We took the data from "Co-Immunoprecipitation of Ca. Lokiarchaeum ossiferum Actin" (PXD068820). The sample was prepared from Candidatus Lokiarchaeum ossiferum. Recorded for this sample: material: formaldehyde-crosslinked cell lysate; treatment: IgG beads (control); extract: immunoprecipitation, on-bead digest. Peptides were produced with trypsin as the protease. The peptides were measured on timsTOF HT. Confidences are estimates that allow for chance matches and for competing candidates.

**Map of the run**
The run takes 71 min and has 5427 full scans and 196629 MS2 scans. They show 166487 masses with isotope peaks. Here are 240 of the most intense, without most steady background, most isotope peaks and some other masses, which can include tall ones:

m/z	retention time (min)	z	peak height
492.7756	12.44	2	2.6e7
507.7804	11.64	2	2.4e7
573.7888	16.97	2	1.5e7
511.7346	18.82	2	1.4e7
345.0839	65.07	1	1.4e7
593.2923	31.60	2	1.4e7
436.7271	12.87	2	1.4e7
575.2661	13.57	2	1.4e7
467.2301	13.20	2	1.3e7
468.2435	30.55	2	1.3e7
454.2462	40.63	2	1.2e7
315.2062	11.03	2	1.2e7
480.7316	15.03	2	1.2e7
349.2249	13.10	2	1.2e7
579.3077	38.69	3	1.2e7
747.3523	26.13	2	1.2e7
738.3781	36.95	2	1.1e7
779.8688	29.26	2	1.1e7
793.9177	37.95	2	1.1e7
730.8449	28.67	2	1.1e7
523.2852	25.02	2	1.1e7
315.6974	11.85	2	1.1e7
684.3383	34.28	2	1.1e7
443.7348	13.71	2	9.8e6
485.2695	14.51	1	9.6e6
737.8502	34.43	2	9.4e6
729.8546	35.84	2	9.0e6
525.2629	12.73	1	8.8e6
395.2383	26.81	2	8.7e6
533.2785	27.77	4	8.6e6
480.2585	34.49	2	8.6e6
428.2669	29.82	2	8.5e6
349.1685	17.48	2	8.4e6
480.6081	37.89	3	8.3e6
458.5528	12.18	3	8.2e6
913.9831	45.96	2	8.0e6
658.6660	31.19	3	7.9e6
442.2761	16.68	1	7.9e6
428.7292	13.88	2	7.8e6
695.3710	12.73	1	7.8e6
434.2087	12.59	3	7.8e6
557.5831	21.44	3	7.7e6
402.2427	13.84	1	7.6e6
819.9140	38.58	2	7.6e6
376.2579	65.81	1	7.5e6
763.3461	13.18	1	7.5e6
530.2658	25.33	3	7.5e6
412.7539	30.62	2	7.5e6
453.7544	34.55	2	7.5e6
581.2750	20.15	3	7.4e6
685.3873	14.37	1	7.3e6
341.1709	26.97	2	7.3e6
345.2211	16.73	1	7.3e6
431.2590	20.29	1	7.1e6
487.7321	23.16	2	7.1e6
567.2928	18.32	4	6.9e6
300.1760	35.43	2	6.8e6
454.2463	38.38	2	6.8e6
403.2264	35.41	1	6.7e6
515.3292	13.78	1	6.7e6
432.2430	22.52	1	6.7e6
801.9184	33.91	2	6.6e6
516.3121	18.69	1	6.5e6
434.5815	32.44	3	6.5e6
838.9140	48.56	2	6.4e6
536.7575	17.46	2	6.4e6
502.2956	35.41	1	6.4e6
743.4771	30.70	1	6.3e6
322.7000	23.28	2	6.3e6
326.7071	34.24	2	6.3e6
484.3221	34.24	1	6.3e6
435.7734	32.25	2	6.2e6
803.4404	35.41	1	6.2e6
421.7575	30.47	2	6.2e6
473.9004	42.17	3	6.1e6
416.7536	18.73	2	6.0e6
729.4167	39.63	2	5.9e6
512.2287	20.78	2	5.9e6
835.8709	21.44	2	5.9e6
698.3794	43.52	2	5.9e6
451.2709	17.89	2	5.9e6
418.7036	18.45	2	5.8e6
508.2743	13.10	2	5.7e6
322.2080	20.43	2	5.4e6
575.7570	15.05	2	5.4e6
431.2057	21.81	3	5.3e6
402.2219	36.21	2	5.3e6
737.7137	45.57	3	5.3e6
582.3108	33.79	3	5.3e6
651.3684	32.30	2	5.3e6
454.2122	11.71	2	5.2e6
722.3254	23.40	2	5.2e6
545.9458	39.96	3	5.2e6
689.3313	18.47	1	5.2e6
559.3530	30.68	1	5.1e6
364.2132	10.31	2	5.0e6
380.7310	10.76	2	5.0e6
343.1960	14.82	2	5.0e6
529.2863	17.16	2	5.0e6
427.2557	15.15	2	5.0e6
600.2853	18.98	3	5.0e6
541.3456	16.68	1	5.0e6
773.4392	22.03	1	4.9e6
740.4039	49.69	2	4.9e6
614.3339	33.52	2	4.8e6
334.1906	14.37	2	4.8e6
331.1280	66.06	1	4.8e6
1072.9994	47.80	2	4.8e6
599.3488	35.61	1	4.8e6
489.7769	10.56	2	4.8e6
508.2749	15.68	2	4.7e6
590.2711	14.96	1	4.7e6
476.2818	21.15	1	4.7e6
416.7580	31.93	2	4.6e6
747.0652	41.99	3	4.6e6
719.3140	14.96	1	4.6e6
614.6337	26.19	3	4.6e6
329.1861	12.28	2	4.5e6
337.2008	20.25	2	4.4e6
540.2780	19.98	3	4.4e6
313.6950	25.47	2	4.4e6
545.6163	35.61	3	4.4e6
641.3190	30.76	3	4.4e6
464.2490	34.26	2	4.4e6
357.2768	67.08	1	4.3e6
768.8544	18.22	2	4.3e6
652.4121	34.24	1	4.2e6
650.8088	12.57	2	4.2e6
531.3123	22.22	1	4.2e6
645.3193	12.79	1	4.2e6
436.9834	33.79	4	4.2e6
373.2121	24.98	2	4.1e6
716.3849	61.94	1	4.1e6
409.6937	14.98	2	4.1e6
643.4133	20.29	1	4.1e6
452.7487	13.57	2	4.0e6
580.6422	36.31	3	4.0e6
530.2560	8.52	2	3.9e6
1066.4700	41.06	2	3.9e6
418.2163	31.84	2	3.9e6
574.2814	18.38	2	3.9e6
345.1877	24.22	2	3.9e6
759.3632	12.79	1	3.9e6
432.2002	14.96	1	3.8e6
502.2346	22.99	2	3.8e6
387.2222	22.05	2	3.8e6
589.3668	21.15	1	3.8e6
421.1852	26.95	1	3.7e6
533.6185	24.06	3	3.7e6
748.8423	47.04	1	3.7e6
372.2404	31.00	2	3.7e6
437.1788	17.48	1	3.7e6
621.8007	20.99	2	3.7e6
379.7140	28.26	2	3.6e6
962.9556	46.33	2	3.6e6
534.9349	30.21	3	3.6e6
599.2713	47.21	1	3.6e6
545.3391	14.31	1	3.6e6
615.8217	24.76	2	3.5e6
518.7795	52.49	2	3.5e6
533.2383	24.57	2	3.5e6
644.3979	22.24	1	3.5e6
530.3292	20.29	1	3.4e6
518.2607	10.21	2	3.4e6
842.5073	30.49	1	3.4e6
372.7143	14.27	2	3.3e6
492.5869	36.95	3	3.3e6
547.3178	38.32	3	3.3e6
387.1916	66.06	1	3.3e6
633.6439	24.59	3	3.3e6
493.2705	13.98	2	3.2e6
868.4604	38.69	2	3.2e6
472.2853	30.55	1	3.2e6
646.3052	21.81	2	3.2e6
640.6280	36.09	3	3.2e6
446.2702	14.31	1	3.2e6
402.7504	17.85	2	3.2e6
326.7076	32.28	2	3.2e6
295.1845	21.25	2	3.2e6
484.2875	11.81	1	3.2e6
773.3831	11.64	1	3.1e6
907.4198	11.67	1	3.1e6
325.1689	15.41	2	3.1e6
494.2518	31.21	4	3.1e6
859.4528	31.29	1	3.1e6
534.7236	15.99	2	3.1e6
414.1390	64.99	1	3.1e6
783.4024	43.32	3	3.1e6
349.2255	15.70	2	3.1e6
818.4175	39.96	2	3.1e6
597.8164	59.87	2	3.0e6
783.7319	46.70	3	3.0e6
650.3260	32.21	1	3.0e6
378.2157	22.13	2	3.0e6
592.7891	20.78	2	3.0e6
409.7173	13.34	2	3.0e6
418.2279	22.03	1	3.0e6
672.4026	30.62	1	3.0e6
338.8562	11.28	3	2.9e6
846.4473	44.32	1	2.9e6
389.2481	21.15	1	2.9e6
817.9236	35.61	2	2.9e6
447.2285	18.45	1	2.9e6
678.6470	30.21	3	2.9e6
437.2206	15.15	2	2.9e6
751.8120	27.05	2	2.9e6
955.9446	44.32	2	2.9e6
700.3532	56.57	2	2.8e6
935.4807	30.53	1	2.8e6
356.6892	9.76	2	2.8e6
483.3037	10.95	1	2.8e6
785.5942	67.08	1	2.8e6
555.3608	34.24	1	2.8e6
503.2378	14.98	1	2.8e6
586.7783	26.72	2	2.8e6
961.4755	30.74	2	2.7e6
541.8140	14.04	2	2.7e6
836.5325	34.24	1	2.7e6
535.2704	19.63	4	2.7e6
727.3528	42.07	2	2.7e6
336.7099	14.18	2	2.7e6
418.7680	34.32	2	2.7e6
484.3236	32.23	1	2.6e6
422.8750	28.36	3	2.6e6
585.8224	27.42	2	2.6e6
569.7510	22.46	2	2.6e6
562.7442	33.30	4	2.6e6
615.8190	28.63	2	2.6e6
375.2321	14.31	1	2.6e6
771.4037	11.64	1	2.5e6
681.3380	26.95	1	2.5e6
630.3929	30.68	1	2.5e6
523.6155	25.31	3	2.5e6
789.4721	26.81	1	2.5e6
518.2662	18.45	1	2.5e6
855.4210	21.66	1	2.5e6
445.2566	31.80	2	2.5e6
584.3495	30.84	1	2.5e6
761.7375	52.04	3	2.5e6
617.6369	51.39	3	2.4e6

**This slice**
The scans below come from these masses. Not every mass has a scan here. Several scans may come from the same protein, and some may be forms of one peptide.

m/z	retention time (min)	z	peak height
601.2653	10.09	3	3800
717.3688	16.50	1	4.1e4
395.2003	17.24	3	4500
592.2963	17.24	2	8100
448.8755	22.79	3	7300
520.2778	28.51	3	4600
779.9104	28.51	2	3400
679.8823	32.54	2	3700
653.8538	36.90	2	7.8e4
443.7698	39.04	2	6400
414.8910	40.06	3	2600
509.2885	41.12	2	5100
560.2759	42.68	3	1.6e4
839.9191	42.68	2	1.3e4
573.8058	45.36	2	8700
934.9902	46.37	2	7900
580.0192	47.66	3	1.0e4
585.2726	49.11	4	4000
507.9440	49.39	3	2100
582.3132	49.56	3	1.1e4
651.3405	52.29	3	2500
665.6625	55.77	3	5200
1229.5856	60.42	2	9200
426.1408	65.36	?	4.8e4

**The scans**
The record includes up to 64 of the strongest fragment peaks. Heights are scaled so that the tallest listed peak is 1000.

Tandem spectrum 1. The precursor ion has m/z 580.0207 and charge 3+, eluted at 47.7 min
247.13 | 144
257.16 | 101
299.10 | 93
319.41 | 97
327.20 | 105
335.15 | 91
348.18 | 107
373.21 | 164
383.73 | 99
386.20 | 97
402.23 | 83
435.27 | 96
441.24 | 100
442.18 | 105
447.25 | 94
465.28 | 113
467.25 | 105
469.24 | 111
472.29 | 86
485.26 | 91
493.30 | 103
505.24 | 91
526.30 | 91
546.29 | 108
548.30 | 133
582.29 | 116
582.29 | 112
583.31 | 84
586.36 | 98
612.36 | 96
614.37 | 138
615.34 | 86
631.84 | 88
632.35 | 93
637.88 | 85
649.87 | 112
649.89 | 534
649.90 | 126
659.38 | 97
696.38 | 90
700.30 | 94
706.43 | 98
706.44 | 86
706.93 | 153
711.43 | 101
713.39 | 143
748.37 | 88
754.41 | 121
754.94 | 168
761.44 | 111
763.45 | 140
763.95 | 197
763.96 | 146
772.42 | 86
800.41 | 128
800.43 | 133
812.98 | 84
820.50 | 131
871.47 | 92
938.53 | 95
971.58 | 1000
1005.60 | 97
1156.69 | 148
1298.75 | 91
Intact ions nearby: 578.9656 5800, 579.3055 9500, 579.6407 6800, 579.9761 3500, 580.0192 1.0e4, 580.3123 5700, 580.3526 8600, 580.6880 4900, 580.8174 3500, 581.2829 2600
Annotated peaks:
- y7, 761.44
- y9 +PI, 971.58
- y11 +GK, 1156.69
- y12++ +A, 614.37
- y13 +A, 1298.75
- y13++, 649.89
- y14++ +I, 706.43
- y15++ +N, 763.45
- b3 +VLN, 327.20
- y15-NH3++, 754.94
- y14++ M+1, 706.93
- y15++ M+1, 763.96
Candidates:
- VLNIAAGKPIGLTELTK | 90%
Protein: GDP-mannose 4,6-dehydratase (NEF87_004317, A0ABY6HWY8)

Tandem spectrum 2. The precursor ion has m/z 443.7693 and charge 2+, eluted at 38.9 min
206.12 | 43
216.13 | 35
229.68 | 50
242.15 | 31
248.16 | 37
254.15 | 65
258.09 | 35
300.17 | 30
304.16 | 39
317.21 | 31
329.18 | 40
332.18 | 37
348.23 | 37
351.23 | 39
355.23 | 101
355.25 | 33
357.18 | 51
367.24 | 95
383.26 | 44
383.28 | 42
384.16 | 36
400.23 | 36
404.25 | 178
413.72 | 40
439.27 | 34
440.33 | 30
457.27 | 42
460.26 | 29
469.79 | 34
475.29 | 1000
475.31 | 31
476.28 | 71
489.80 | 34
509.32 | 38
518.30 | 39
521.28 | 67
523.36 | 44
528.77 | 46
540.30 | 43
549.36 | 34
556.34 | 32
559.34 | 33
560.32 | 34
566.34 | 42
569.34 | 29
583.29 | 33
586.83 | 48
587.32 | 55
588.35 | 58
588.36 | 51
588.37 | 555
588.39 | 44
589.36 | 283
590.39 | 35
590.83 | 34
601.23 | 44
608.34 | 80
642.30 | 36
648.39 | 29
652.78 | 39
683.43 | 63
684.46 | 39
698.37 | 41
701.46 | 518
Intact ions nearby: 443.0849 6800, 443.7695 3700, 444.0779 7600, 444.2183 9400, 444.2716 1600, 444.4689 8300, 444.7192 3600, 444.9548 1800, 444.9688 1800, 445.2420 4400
Annotated peaks:
- y4, 404.25
- y5 +A, 475.29
- y6 +L, 588.37
- y7 +I, 701.46
- y7++, 351.23
- internal-LAG, 242.15
Candidates:
- ANILAGLSK | 90%
Protein: GDP-mannose 4,6-dehydratase (NEF87_004317, A0ABY6HWY8)

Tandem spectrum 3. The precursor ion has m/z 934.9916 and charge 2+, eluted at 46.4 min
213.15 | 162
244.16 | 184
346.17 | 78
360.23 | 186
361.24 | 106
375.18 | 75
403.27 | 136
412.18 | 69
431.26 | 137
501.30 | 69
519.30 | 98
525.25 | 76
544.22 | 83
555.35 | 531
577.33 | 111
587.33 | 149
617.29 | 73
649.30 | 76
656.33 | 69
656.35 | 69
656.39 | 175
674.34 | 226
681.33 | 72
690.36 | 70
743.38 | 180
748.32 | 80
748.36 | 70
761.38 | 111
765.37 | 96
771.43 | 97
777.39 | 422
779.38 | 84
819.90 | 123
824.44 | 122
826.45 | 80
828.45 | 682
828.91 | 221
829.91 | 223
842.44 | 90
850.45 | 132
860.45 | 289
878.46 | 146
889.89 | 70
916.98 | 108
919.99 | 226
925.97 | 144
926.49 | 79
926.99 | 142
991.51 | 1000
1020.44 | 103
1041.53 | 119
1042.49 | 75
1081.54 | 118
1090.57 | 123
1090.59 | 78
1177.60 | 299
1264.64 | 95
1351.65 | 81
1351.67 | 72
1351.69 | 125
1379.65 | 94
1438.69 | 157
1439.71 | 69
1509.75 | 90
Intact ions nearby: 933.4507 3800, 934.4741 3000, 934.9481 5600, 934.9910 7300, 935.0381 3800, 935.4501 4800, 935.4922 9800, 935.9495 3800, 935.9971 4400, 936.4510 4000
Annotated peaks:
- y2 +PK, 244.16
- y5 +PTL, 555.35
- y6 +T, 656.39
- y7 +D, 771.43
- y8 +G, 828.45
- y9 +Y, 991.51
- y10 +V, 1090.57
- y11 +S, 1177.60
- y12 +S, 1264.64
- y13 +S, 1351.67
- y14 +S, 1438.69
- y15 +A, 1509.75
- y16++ +F, 828.91
- b3 +IVF, 360.23
- b4 +A, 431.26
- b9, 878.46
- b10 +Y, 1041.53
- y16-H2O++, 819.90
- b6-H2O, 587.33
- b7-H2O, 674.34
- b8-H2O, 761.38
- b9-H2O, 860.45
- precursor-H2O++, 925.97
- precursor-NH3++, 926.49
- precursor-NH3++ M+1, 926.99
Candidates:
- IVFASSSSVYGDTPTLPK | 99%
Protein: GDP-mannose 4,6-dehydratase (NEF87_004317, A0ABY6HWY8)

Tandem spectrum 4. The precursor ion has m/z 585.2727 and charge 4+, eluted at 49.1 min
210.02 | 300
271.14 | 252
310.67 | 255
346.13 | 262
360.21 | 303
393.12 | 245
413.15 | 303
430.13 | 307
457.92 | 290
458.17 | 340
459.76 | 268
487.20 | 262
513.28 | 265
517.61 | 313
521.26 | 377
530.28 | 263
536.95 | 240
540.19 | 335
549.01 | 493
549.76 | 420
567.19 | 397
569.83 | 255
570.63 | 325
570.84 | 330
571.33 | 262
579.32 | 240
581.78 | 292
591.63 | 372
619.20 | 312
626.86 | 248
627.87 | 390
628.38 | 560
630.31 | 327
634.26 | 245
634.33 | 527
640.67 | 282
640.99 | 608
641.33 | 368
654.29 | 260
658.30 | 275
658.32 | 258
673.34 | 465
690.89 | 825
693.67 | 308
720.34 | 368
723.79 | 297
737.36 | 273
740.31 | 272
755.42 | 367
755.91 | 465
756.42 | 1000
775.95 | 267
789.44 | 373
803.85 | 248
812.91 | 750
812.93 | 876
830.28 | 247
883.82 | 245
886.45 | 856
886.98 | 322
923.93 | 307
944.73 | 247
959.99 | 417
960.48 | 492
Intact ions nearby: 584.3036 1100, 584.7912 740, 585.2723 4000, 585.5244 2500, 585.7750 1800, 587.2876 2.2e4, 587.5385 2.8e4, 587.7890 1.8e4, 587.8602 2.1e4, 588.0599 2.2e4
Annotated peaks:
- y7, 789.44
- y9++ +HV, 513.28
- y10++ +I, 569.83
- y12++ +EI, 690.89
- y13++ +E, 755.42
- y14++ +D, 812.93
- y16++ +FF, 959.99
- y17+++ +C[Carbamidomethyl], 693.67
- b5, 567.19
- b14++, 803.85
- y13++ M+1, 755.91
Candidates:
- GSDC[Carbamidomethyl]FFDEEIIHVGIC[Carbamidomethyl]KPSK | 99%
Protein: Nucleoside kinase (NEF87_002670, A0ABY6HSI6)

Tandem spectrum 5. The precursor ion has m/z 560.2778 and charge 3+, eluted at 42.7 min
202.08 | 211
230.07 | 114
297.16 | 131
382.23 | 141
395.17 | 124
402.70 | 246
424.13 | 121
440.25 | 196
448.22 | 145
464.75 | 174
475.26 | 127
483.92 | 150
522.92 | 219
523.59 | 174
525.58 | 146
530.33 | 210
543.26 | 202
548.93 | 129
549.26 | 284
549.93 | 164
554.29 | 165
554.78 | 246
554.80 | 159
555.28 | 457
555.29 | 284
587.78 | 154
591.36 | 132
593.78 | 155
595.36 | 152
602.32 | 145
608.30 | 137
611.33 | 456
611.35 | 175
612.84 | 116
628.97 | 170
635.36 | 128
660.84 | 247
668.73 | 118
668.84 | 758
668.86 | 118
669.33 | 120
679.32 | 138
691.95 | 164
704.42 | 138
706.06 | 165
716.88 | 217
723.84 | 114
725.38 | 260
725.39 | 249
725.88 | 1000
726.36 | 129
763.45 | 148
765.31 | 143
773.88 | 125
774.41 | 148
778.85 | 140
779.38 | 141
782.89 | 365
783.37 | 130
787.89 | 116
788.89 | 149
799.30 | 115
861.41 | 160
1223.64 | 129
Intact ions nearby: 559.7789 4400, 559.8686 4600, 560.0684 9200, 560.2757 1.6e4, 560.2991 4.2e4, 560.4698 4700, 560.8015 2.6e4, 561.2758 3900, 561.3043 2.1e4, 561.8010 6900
Annotated peaks:
- y6, 763.45
- y6++, 382.23
- y9++ +TED, 554.78
- y10++ +L, 611.33
- y11++ +D, 668.84
- y12++ +L, 725.38
- y12+++, 483.92
- y13++ +D, 782.89
- b2 +ND, 230.07
- y10-H2O++, 602.32
- y12-NH3++, 716.88
- y13-H2O++, 773.88
- precursor-H2O+++, 554.29
Candidates:
- NDLDLTEDERFAIK | 90%
Protein: Uncharacterized protein (NEF87_004662, A0ABY6HXX8)

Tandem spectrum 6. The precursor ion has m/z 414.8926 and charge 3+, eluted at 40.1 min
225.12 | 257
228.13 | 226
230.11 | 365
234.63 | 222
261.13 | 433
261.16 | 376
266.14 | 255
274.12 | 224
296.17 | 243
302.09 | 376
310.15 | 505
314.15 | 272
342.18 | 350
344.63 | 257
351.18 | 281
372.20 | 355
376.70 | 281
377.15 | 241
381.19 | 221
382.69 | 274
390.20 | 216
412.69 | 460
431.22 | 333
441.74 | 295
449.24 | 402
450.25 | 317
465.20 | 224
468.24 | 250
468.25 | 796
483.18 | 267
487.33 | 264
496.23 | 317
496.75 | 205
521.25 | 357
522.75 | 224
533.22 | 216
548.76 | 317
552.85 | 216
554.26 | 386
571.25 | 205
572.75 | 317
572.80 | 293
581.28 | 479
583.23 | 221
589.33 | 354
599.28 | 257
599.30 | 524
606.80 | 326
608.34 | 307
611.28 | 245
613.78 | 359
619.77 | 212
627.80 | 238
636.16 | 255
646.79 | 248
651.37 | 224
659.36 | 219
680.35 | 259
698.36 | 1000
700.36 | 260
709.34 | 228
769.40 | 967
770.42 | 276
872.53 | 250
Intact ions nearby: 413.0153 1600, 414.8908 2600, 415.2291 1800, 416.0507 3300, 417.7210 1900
Annotated peaks:
- y4, 468.25
- y4++, 234.63
- y5 +M, 599.30
- y6 +V, 698.36
- y7 +A, 769.40
- y8++ +L, 441.74
- y4-H2O, 450.25
- y5-H2O, 581.28
- y6-H2O, 680.35
- b9-NH3++, 496.75
Candidates:
- VFNLAVMPHSK | 99%
Protein: Nucleoside kinase (NEF87_002670, A0ABY6HSI6)

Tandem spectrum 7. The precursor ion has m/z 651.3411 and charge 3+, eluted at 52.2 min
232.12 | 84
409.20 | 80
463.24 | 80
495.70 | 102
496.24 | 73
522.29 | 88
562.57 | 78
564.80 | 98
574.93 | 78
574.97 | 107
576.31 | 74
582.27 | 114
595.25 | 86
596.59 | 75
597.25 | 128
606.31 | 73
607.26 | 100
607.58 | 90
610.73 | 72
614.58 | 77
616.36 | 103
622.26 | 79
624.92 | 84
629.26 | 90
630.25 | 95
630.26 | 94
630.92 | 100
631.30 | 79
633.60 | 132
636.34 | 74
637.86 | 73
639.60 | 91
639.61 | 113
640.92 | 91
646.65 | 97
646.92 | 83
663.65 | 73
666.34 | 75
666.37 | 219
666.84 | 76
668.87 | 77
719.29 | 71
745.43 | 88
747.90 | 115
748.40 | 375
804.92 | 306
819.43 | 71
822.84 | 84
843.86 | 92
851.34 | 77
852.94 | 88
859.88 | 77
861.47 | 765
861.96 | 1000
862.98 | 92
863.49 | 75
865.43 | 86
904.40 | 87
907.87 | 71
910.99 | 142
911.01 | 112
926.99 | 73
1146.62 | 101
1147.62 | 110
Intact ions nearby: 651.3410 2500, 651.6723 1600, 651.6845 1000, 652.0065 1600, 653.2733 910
Annotated peaks:
- y3 +FDK, 409.20
- y4 +L, 522.29
- y7 +DEV, 865.43
- y10 +PLA, 1146.62
- y11++ +K, 637.86
- y12++ +G, 666.37
- y13++ +Y, 747.90
- y14++ +N, 804.92
- y15++ +L, 861.47
- y16++ +V, 910.99
- b12++, 666.34
- y10-H2O++, 564.80
- y15-NH3++, 852.94
- b12++ M+1, 666.84
- y10 M+1, 1147.62
Candidates:
- MVLNYGKPLADEVLFDK | 99%
Protein: Tetrahedral aminopeptidase (NEF87_002436, A0ABY6HRL5)

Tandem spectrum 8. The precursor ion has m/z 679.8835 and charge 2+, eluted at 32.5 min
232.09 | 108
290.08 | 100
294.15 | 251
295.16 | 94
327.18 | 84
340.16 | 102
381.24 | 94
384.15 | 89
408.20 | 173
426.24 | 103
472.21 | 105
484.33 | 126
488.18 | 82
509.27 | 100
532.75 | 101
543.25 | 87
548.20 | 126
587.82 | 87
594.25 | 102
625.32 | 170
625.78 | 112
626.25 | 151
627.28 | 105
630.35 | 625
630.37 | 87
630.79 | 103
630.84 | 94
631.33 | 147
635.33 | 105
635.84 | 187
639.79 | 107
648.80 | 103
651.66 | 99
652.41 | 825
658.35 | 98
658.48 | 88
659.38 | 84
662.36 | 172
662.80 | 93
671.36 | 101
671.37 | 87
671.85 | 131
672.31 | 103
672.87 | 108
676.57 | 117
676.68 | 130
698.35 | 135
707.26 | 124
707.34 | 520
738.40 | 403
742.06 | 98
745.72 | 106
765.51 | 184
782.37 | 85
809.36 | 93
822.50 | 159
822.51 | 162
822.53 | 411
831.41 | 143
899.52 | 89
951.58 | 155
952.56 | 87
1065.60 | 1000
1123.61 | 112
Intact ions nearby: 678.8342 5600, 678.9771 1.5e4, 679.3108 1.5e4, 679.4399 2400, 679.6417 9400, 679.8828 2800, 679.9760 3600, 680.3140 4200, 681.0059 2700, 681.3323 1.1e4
Annotated peaks: -
Candidates: unidentified

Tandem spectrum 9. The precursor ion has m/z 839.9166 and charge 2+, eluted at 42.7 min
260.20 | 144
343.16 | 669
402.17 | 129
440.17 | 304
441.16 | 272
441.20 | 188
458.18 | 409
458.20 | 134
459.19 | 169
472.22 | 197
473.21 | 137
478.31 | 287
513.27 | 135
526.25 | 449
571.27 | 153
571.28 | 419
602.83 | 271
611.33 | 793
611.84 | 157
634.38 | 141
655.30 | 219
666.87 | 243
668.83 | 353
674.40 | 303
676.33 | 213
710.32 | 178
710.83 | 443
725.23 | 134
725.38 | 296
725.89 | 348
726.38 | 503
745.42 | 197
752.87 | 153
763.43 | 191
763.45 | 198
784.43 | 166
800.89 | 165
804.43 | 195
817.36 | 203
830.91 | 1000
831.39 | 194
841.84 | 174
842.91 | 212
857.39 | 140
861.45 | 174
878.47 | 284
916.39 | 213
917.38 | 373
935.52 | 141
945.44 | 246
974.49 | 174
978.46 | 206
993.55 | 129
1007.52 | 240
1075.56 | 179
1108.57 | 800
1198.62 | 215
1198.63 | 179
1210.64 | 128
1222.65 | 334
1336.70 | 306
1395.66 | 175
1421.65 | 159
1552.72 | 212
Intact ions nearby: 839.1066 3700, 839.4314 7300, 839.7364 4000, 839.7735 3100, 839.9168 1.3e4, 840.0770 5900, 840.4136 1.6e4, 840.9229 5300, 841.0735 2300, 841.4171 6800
Same neutral mass as scan 5, at another charge and at about the same time. Shared peaks include scan 5's y6, y10++, y11++ and y12++.
Annotated peaks:
- y2 +IK, 260.20
- y6, 763.45
- y7 +D, 878.47
- y8 +E, 1007.52
- y9 +T, 1108.57
- y10++ +L, 611.33
- y11 +D, 1336.70
- y11++, 668.83
- y12++ +L, 725.38
- b3 +NDL, 343.16
- b4 +D, 458.20
- b5 +L, 571.27
- b8 +TED, 916.39
- b12++, 710.32
- y7-NH3, 861.45
- b4-H2O, 440.17
- b4-NH3, 441.16
- b6-NH3, 655.30
- precursor-H2O++, 830.91
Candidates:
- NDLDLTEDERFAIK | 99%
Protein: Uncharacterized protein (NEF87_004662, A0ABY6HXX8)

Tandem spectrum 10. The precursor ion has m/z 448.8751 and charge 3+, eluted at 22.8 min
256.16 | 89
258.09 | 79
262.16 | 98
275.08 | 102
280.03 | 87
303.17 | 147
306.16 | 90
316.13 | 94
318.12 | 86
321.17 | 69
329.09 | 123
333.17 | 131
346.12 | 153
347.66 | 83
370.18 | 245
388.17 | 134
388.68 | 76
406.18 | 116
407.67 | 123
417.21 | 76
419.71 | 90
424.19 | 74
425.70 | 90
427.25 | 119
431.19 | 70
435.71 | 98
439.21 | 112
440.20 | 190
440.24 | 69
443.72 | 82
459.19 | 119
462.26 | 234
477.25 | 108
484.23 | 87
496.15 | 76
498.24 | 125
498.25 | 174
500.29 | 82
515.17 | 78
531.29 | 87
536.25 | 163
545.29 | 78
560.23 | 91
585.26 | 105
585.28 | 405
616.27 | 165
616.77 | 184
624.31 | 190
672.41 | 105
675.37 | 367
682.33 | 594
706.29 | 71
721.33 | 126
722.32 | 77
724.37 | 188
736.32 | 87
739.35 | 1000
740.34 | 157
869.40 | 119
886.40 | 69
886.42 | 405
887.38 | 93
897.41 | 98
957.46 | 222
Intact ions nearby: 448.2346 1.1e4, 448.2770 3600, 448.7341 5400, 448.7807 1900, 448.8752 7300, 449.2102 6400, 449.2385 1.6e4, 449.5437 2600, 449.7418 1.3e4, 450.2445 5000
Annotated peaks:
- y4, 498.25
- y5 +S, 585.28
- y6 +P, 682.33
- y7 +G, 739.35
- y7++, 370.18
- y8 +F, 886.42
- y9 +A, 957.46
- y10++ +N, 536.25
- y11++ +C[Carbamidomethyl], 616.27
- b3 +LC[Carbamidomethyl]N, 388.17
- y3-NH3, 424.19
- y7-H2O, 721.33
- y7-NH3, 722.32
- y8-NH3, 869.40
- b9-H2O, 886.40
- b9-NH3, 887.38
- y11++ M+1, 616.77
Candidates:
- LC[Carbamidomethyl]NAFGPSGHER | 99%
Protein: Tetrahedral aminopeptidase (NEF87_002436, A0ABY6HRL5)

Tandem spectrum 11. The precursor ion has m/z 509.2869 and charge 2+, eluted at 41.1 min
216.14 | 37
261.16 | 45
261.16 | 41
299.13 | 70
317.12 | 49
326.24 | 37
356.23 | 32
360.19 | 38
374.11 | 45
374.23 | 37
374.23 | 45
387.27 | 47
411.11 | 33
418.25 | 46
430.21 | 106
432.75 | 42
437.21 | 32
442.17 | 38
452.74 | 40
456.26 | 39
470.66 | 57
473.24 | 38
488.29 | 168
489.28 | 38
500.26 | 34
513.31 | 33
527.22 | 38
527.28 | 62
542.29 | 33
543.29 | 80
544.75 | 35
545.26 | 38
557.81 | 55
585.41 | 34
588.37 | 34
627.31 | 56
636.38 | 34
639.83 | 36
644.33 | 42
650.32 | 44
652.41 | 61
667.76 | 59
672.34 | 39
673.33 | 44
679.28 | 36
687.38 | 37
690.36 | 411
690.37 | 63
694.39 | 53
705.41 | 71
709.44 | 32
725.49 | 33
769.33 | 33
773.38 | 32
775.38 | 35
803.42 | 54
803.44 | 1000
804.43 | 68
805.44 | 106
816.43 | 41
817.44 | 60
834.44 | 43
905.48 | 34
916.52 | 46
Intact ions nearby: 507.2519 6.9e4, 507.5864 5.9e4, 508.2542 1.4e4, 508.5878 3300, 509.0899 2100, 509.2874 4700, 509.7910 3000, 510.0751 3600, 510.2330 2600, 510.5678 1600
Annotated peaks: -
Candidates: no peptide assigned

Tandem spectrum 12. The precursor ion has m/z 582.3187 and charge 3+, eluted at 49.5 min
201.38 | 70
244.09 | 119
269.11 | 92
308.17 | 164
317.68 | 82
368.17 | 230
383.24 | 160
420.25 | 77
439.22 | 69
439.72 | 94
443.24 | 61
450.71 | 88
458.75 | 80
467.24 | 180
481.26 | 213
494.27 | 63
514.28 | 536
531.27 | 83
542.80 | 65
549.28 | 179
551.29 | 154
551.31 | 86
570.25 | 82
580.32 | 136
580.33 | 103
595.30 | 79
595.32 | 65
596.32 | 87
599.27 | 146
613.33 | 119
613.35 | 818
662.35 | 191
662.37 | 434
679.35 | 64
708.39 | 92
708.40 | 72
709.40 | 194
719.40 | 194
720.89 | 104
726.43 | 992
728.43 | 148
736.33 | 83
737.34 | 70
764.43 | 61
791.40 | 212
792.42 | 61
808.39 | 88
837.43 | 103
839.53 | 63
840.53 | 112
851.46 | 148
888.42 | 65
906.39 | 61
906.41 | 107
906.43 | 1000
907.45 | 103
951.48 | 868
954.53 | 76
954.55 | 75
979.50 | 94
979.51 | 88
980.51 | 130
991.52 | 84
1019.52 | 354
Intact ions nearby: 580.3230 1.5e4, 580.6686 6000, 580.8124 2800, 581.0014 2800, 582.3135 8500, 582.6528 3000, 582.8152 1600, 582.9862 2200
Annotated peaks:
- y3 +HVK, 383.24
- y4 +M, 514.28
- y5 +V, 613.35
- y6 +L, 726.43
- y7 +I, 839.53
- y8 +D, 954.55
- y13++, 719.40
- b3 +GLH, 308.17
- b6 +PSG, 549.28
- b7 +L, 662.37
- b8 +E, 791.40
- b9 +D, 906.43
- b10 +I, 1019.52
- y5-NH3, 596.32
- y6-NH3, 709.40
- y12-NH3++, 662.35
- b6-H2O, 531.27
- b9-H2O, 888.42
- a10, 991.52
- internal-MH, 269.11
- internal-VMHV, 467.24
- internal-LVMH, 481.26
- internal-PSGLED, 599.27
Candidates:
- GLHPSGLEDILVMHVK | 99%
Protein: Large ribosomal subunit protein eL32 (NEF87_003551, A0ABY6HXH2)

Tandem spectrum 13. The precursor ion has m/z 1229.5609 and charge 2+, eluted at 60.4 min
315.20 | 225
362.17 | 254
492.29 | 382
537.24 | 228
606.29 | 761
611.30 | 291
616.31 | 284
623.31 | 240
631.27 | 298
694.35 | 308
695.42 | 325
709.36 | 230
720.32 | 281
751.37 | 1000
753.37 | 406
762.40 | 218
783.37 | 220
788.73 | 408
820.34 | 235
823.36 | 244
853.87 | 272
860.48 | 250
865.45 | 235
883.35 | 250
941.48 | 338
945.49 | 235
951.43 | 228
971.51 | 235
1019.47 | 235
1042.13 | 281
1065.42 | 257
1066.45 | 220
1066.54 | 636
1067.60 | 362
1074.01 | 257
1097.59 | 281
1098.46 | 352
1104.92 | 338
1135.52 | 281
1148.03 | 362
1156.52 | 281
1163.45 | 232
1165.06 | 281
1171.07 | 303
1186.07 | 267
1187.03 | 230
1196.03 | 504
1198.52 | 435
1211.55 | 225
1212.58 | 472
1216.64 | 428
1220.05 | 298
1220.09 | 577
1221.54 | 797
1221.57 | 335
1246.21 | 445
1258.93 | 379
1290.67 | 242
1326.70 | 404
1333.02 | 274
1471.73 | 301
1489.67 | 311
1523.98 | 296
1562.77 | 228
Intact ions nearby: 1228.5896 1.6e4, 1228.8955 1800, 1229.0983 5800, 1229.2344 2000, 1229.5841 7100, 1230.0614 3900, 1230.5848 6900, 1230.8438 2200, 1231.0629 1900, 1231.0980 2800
Annotated peaks:
- y5, 623.31
- y6 +A, 694.35
- y7 +G, 751.37
- y10 +TTL, 1066.54
- y13 +EYM, 1489.67
- y20++, 1148.03
- b5, 606.29
- b6 +F, 753.37
- b9 +SEE, 1098.46
- b7-NH3, 823.36
- b8-H2O, 951.43
- internal-DFV, 362.17
Candidates:
- YINNTFSEEYMTTLGADFVDK | 90%
Protein: GTP-binding protein (NEF87_004000, A0ABY6HW30)

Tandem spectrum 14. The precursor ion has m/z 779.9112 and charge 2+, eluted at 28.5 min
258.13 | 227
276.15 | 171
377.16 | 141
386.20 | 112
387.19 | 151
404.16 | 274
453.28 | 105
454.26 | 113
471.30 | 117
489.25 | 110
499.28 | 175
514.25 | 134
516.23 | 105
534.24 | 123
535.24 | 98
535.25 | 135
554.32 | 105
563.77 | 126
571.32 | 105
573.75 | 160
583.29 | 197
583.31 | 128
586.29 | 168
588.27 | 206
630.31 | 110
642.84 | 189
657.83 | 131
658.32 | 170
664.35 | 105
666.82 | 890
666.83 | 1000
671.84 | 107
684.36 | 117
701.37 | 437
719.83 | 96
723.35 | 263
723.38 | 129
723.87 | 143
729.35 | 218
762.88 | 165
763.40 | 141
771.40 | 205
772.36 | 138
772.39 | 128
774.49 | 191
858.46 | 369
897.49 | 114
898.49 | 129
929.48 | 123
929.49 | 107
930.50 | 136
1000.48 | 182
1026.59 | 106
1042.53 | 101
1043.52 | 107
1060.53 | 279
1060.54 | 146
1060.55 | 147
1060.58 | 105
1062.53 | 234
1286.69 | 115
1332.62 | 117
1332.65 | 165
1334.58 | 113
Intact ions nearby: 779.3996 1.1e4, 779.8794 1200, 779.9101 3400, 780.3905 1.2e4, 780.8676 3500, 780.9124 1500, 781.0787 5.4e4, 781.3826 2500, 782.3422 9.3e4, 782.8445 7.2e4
Annotated peaks:
- y4, 534.24
- y7 +PVK, 858.46
- y8 +A, 929.49
- y9 +M, 1060.53
- y12 +GSQ, 1332.65
- y12++, 666.82
- y13++ +I, 723.38
- b5, 499.28
- b7 +MA, 701.37
- b9 +PV, 897.49
- y3-H2O, 387.19
- y4-H2O, 516.23
- y9-H2O, 1042.53
- y9-NH3, 1043.52
- y10-NH3++, 586.29
- y12-H2O++, 657.83
- y12-NH3++, 658.32
- precursor-NH3++, 771.40
- internal-IGSQ, 386.20
- internal-GSQM, 404.16
- internal-PVKEE, 583.31
- b9 M+1, 898.49
Candidates:
- LIGSQMAPVKEEEK | 99%
Protein: MPN domain-containing protein (NEF87_002993, A0ABY6HT66)

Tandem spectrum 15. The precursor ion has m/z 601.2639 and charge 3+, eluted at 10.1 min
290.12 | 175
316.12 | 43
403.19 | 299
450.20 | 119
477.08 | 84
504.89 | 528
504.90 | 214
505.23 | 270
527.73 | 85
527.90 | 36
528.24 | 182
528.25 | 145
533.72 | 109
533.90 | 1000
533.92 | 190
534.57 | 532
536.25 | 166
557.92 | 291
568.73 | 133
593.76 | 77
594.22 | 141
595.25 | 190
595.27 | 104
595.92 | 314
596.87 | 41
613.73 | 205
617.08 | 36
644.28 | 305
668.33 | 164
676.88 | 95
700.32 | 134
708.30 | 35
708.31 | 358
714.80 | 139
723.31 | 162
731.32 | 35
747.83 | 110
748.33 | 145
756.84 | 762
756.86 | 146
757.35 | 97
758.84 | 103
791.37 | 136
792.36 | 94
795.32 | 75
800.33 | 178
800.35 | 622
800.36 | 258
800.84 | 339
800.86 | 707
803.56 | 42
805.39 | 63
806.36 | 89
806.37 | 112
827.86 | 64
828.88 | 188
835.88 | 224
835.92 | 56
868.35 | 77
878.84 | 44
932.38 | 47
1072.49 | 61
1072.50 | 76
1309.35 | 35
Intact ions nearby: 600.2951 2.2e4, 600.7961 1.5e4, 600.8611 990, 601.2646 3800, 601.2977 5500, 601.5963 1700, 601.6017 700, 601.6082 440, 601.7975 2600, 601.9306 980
Annotated peaks:
- y5, 668.33
- y6 +H, 805.39
- y6++, 403.19
- y8++ +HE, 536.25
- y9++ +D, 593.76
- y10++ +T, 644.28
- y11++ +Q, 708.31
- y12++ +P, 756.84
- y13++ +S, 800.36
- y13+++, 533.90
- y14++ +A, 835.88
- b3 +MAS, 290.12
- b7, 731.32
- b8 +H, 868.35
- y8-NH3++, 527.73
- y12-H2O++, 747.83
- y12-NH3++, 748.33
- precursor-H2O+++, 595.27
- internal-PQTDHE, 708.30
Candidates:
- MASPQTDHEHHNQNR | 99%
Protein: ATP-NAD kinase (NEF87_003580, A0ABY6HUV0)

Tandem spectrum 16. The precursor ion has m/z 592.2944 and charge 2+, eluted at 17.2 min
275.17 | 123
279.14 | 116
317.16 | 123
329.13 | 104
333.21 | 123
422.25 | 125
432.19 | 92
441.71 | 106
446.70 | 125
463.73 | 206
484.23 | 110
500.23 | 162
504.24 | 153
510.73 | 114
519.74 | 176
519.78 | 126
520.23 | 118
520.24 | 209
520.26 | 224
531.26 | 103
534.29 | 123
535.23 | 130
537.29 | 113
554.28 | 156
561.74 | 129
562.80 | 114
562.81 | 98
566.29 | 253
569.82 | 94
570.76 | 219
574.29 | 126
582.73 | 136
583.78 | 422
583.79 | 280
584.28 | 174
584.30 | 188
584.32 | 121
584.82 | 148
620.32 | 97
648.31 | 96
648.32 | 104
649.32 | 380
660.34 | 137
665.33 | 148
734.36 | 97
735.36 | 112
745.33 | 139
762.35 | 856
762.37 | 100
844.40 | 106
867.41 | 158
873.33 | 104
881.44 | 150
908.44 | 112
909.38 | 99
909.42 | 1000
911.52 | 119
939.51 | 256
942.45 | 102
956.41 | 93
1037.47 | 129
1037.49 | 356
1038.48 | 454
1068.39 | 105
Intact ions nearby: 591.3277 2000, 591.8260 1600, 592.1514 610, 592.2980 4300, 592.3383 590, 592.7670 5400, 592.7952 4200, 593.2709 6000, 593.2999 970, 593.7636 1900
Annotated peaks:
- y2 +QK, 275.17
- y3 +F, 422.25
- b4, 520.26
- b5 +Q, 648.31
- b6 +N, 762.35
- b7 +F, 909.42
- b8 +Q, 1037.49
- b6-NH3, 745.33
- b7-NH3++, 446.70
- b8-NH3++, 510.73
- a5, 620.32
- a6, 734.36
- precursor-NH3++, 583.78
Candidates:
- ARYEQNFQK | 95%
Protein: Nucleoside kinase (NEF87_002670, A0ABY6HSI6)

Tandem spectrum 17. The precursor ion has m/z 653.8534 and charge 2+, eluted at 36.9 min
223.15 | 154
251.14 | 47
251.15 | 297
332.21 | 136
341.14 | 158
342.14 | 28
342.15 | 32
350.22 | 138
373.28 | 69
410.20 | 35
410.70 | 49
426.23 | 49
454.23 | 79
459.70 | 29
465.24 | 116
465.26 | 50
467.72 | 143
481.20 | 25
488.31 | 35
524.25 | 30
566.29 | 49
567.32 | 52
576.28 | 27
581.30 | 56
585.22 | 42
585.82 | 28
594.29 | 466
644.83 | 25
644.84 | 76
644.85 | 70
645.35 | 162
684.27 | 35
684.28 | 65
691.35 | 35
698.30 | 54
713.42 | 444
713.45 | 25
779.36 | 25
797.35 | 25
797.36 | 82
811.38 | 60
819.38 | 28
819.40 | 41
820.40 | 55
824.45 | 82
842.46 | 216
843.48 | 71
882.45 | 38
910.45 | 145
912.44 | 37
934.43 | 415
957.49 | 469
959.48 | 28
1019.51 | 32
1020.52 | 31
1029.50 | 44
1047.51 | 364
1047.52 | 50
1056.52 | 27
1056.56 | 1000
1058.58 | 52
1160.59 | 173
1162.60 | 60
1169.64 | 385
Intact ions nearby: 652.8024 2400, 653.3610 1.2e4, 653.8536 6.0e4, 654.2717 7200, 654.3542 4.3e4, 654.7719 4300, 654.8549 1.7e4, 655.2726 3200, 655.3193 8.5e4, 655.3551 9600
Annotated peaks:
- y3 +LLK, 373.28
- y4 +D, 488.31
- b6, 691.35
- b7 +Q, 819.40
- b8 +D, 934.43
- b9 +L, 1047.51
- b10 +L, 1160.59
- b9-H2O, 1029.50
- a9, 1019.51
- precursor-H2O++, 644.84
- precursor-NH3++, 645.35
Candidates:
- TNFSQLQDLLK | 90%
Protein: Nitrilase (NEF87_004711, A0ABY6HYK6)

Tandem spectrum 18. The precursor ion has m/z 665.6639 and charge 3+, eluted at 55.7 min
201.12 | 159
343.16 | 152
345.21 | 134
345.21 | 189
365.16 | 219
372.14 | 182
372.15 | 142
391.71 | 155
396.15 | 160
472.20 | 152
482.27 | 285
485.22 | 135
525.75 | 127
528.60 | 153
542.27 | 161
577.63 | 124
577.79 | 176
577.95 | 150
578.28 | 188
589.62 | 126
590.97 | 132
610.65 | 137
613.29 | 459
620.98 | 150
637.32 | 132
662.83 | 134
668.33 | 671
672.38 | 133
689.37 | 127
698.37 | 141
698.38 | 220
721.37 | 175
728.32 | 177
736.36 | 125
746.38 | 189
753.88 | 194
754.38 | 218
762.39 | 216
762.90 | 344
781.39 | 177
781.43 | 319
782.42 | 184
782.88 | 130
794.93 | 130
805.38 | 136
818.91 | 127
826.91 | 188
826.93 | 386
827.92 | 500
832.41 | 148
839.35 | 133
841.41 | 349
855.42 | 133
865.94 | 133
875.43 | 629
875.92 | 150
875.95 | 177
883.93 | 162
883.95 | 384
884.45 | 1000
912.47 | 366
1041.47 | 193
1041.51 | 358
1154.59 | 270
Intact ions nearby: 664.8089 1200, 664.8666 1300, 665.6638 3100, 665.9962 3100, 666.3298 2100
Annotated peaks:
- y3 +PTK, 345.21
- y4 +H, 482.27
- y6 +AD, 668.33
- y7 +I, 781.43
- y8 +M, 912.47
- y9 +E, 1041.51
- y10 +L, 1154.59
- y10++, 577.79
- y12++ +QI, 698.37
- y13++ +Q, 762.39
- y14++ +E, 826.91
- y15++ +N, 883.93
- y15+++, 589.62
- b3 +DLN, 343.16
- b4 +E, 472.20
- b6 +QQ, 728.32
- b7 +I, 841.41
- y12-H2O++, 689.37
- y13-NH3++, 753.88
- y15-NH3++, 875.43
- a2, 201.12
- internal-NEQ, 372.15
- y13-NH3++ M+1, 754.38
- y13++ M+1, 762.90
Candidates:
- DLNEQQILEMIADHPTK | 99%
Protein: ATP-NAD kinase (NEF87_003580, A0ABY6HUV0)

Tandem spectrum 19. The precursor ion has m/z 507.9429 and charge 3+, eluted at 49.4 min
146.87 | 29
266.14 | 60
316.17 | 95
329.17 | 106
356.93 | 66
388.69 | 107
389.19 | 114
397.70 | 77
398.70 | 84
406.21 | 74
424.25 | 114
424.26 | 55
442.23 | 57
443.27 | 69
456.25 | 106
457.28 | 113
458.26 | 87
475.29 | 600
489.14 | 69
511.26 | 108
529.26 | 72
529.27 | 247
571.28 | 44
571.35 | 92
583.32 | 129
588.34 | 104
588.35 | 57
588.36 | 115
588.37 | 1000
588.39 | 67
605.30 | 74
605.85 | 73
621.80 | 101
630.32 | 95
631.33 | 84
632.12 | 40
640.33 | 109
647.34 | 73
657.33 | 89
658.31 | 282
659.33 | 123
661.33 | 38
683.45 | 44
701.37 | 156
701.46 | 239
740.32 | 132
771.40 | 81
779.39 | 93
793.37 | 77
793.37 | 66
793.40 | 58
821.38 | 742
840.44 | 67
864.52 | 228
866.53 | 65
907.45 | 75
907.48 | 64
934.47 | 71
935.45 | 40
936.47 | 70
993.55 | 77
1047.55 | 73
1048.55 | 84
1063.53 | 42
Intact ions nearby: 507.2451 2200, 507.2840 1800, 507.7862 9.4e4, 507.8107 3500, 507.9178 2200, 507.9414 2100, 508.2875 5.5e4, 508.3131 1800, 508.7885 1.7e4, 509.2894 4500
Annotated peaks:
- y4, 475.29
- y5 +I, 588.37
- y6 +I, 701.46
- y7 +Y, 864.52
- y8 +E, 993.55
- b5, 529.27
- b6 +E, 658.31
- b7 +Y, 821.38
- b8 +I, 934.47
- b9 +I, 1047.55
- y4-H2O, 457.28
- y4-NH3, 458.26
- y5-NH3, 571.35
- y6-H2O, 683.45
- y7-NH3++, 424.25
- y10-H2O++, 588.34
- b5-H2O, 511.26
- a6, 630.32
- b9 M+1, 1048.55
Candidates:
- GDRLSEYIIQSLK | 90%
Protein: Uncharacterized protein (NEF87_004662, A0ABY6HXX8)

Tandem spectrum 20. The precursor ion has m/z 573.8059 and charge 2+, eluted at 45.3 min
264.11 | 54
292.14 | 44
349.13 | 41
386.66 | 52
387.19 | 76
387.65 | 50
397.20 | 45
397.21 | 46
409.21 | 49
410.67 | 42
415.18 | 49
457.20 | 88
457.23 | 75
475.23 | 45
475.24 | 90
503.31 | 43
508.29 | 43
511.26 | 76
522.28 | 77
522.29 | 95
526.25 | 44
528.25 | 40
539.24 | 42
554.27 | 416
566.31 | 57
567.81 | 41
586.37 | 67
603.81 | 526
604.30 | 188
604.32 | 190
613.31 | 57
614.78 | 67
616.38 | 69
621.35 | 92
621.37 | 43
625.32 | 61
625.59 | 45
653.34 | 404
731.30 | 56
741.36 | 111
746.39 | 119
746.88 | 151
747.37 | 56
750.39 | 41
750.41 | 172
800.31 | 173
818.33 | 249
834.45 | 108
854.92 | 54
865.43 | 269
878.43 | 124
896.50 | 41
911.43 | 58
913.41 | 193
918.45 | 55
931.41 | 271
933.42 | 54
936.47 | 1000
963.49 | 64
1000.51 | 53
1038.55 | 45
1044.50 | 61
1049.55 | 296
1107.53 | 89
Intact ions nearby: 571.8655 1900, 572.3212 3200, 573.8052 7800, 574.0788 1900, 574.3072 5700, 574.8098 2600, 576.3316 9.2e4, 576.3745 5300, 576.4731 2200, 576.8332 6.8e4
Against scan 7, the neutral mass is about 805.40 Da lighter. Shared peaks include scan 7's y3, y4 and y7.
Annotated peaks:
- y3 +FDK, 409.21
- y4 +L, 522.29
- y5 +V, 621.37
- y6 +E, 750.41
- y7 +D, 865.43
- y8 +A, 936.47
- y9 +L, 1049.55
- b4, 397.21
- b5 +E, 526.25
- b6 +V, 625.32
- b9 +LFD, 1000.51
- y8-H2O, 918.45
- internal-ADEV, 415.18
- internal-DEVL, 457.23
Candidates:
- PLADEVLFDK | 99%
Protein: Tetrahedral aminopeptidase (NEF87_002436, A0ABY6HRL5)

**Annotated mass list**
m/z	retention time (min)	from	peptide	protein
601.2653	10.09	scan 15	MASPQTDHEHHNQNR	ATP-NAD kinase (A0ABY6HUV0)
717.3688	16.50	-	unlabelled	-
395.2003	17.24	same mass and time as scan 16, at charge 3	ARYEQNFQK	Nucleoside kinase (A0ABY6HSI6)
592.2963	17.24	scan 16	ARYEQNFQK	Nucleoside kinase (A0ABY6HSI6)
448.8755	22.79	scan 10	LC[Carbamidomethyl]NAFGPSGHER	Tetrahedral aminopeptidase (A0ABY6HRL5)
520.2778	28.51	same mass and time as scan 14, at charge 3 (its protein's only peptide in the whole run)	LIGSQMAPVKEEEK	MPN domain-containing protein (A0ABY6HT66) (rests on one peptide)
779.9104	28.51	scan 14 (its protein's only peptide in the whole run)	LIGSQMAPVKEEEK	MPN domain-containing protein (A0ABY6HT66) (rests on one peptide)
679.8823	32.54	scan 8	unlabelled	-
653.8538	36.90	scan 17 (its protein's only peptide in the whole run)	TNFSQLQDLLK	Nitrilase (A0ABY6HYK6) (rests on one peptide)
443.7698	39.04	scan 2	ANILAGLSK	GDP-mannose 4,6-dehydratase (A0ABY6HWY8)
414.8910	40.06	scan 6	VFNLAVMPHSK	Nucleoside kinase (A0ABY6HSI6)
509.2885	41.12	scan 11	unlabelled	-
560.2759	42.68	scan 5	NDLDLTEDERFAIK	Uncharacterized protein (A0ABY6HXX8)
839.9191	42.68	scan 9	NDLDLTEDERFAIK	Uncharacterized protein (A0ABY6HXX8)
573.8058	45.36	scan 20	PLADEVLFDK	Tetrahedral aminopeptidase (A0ABY6HRL5)
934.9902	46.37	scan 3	IVFASSSSVYGDTPTLPK	GDP-mannose 4,6-dehydratase (A0ABY6HWY8)
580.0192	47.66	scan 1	VLNIAAGKPIGLTELTK	GDP-mannose 4,6-dehydratase (A0ABY6HWY8)
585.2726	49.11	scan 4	GSDC[Carbamidomethyl]FFDEEIIHVGIC[Carbamidomethyl]KPSK	Nucleoside kinase (A0ABY6HSI6)
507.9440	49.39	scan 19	GDRLSEYIIQSLK	Uncharacterized protein (A0ABY6HXX8)
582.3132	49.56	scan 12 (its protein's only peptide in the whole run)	GLHPSGLEDILVMHVK	Large ribosomal subunit protein eL32 (A0ABY6HXH2) (rests on one peptide)
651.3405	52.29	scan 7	MVLNYGKPLADEVLFDK	Tetrahedral aminopeptidase (A0ABY6HRL5)
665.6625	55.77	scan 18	DLNEQQILEMIADHPTK	ATP-NAD kinase (A0ABY6HUV0)
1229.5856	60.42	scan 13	YINNTFSEEYMTTLGADFVDK	GTP-binding protein (A0ABY6HW30)
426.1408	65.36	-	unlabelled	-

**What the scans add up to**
- Scans 1, 2 and 3: 3 peptides of GDP-mannose 4,6-dehydratase (NEF87_004317, A0ABY6HWY8). These scans cover residues 118-135, 225-233 and 239-255 of its 317 residues.
- Scans 4, 6 and 16: 3 peptides of Nucleoside kinase (NEF87_002670, A0ABY6HSI6). These scans cover residues 36-46, 234-253 and 310-318 of its 322 residues.
- Scans 5, 9 and 19: 2 peptides of Uncharacterized protein (NEF87_004662, A0ABY6HXX8). These scans cover residues 284-296 and 400-413 of its 431 residues.
- Scans 7, 10 and 20: 3 peptides of Tetrahedral aminopeptidase (NEF87_002436, A0ABY6HRL5). These scans cover residues 14-25 and 30-46 of its 377 residues.
- Scans 15 and 18: 2 peptides of ATP-NAD kinase (NEF87_003580, A0ABY6HUV0). These scans cover residues 217-231 and 285-301 of its 383 residues.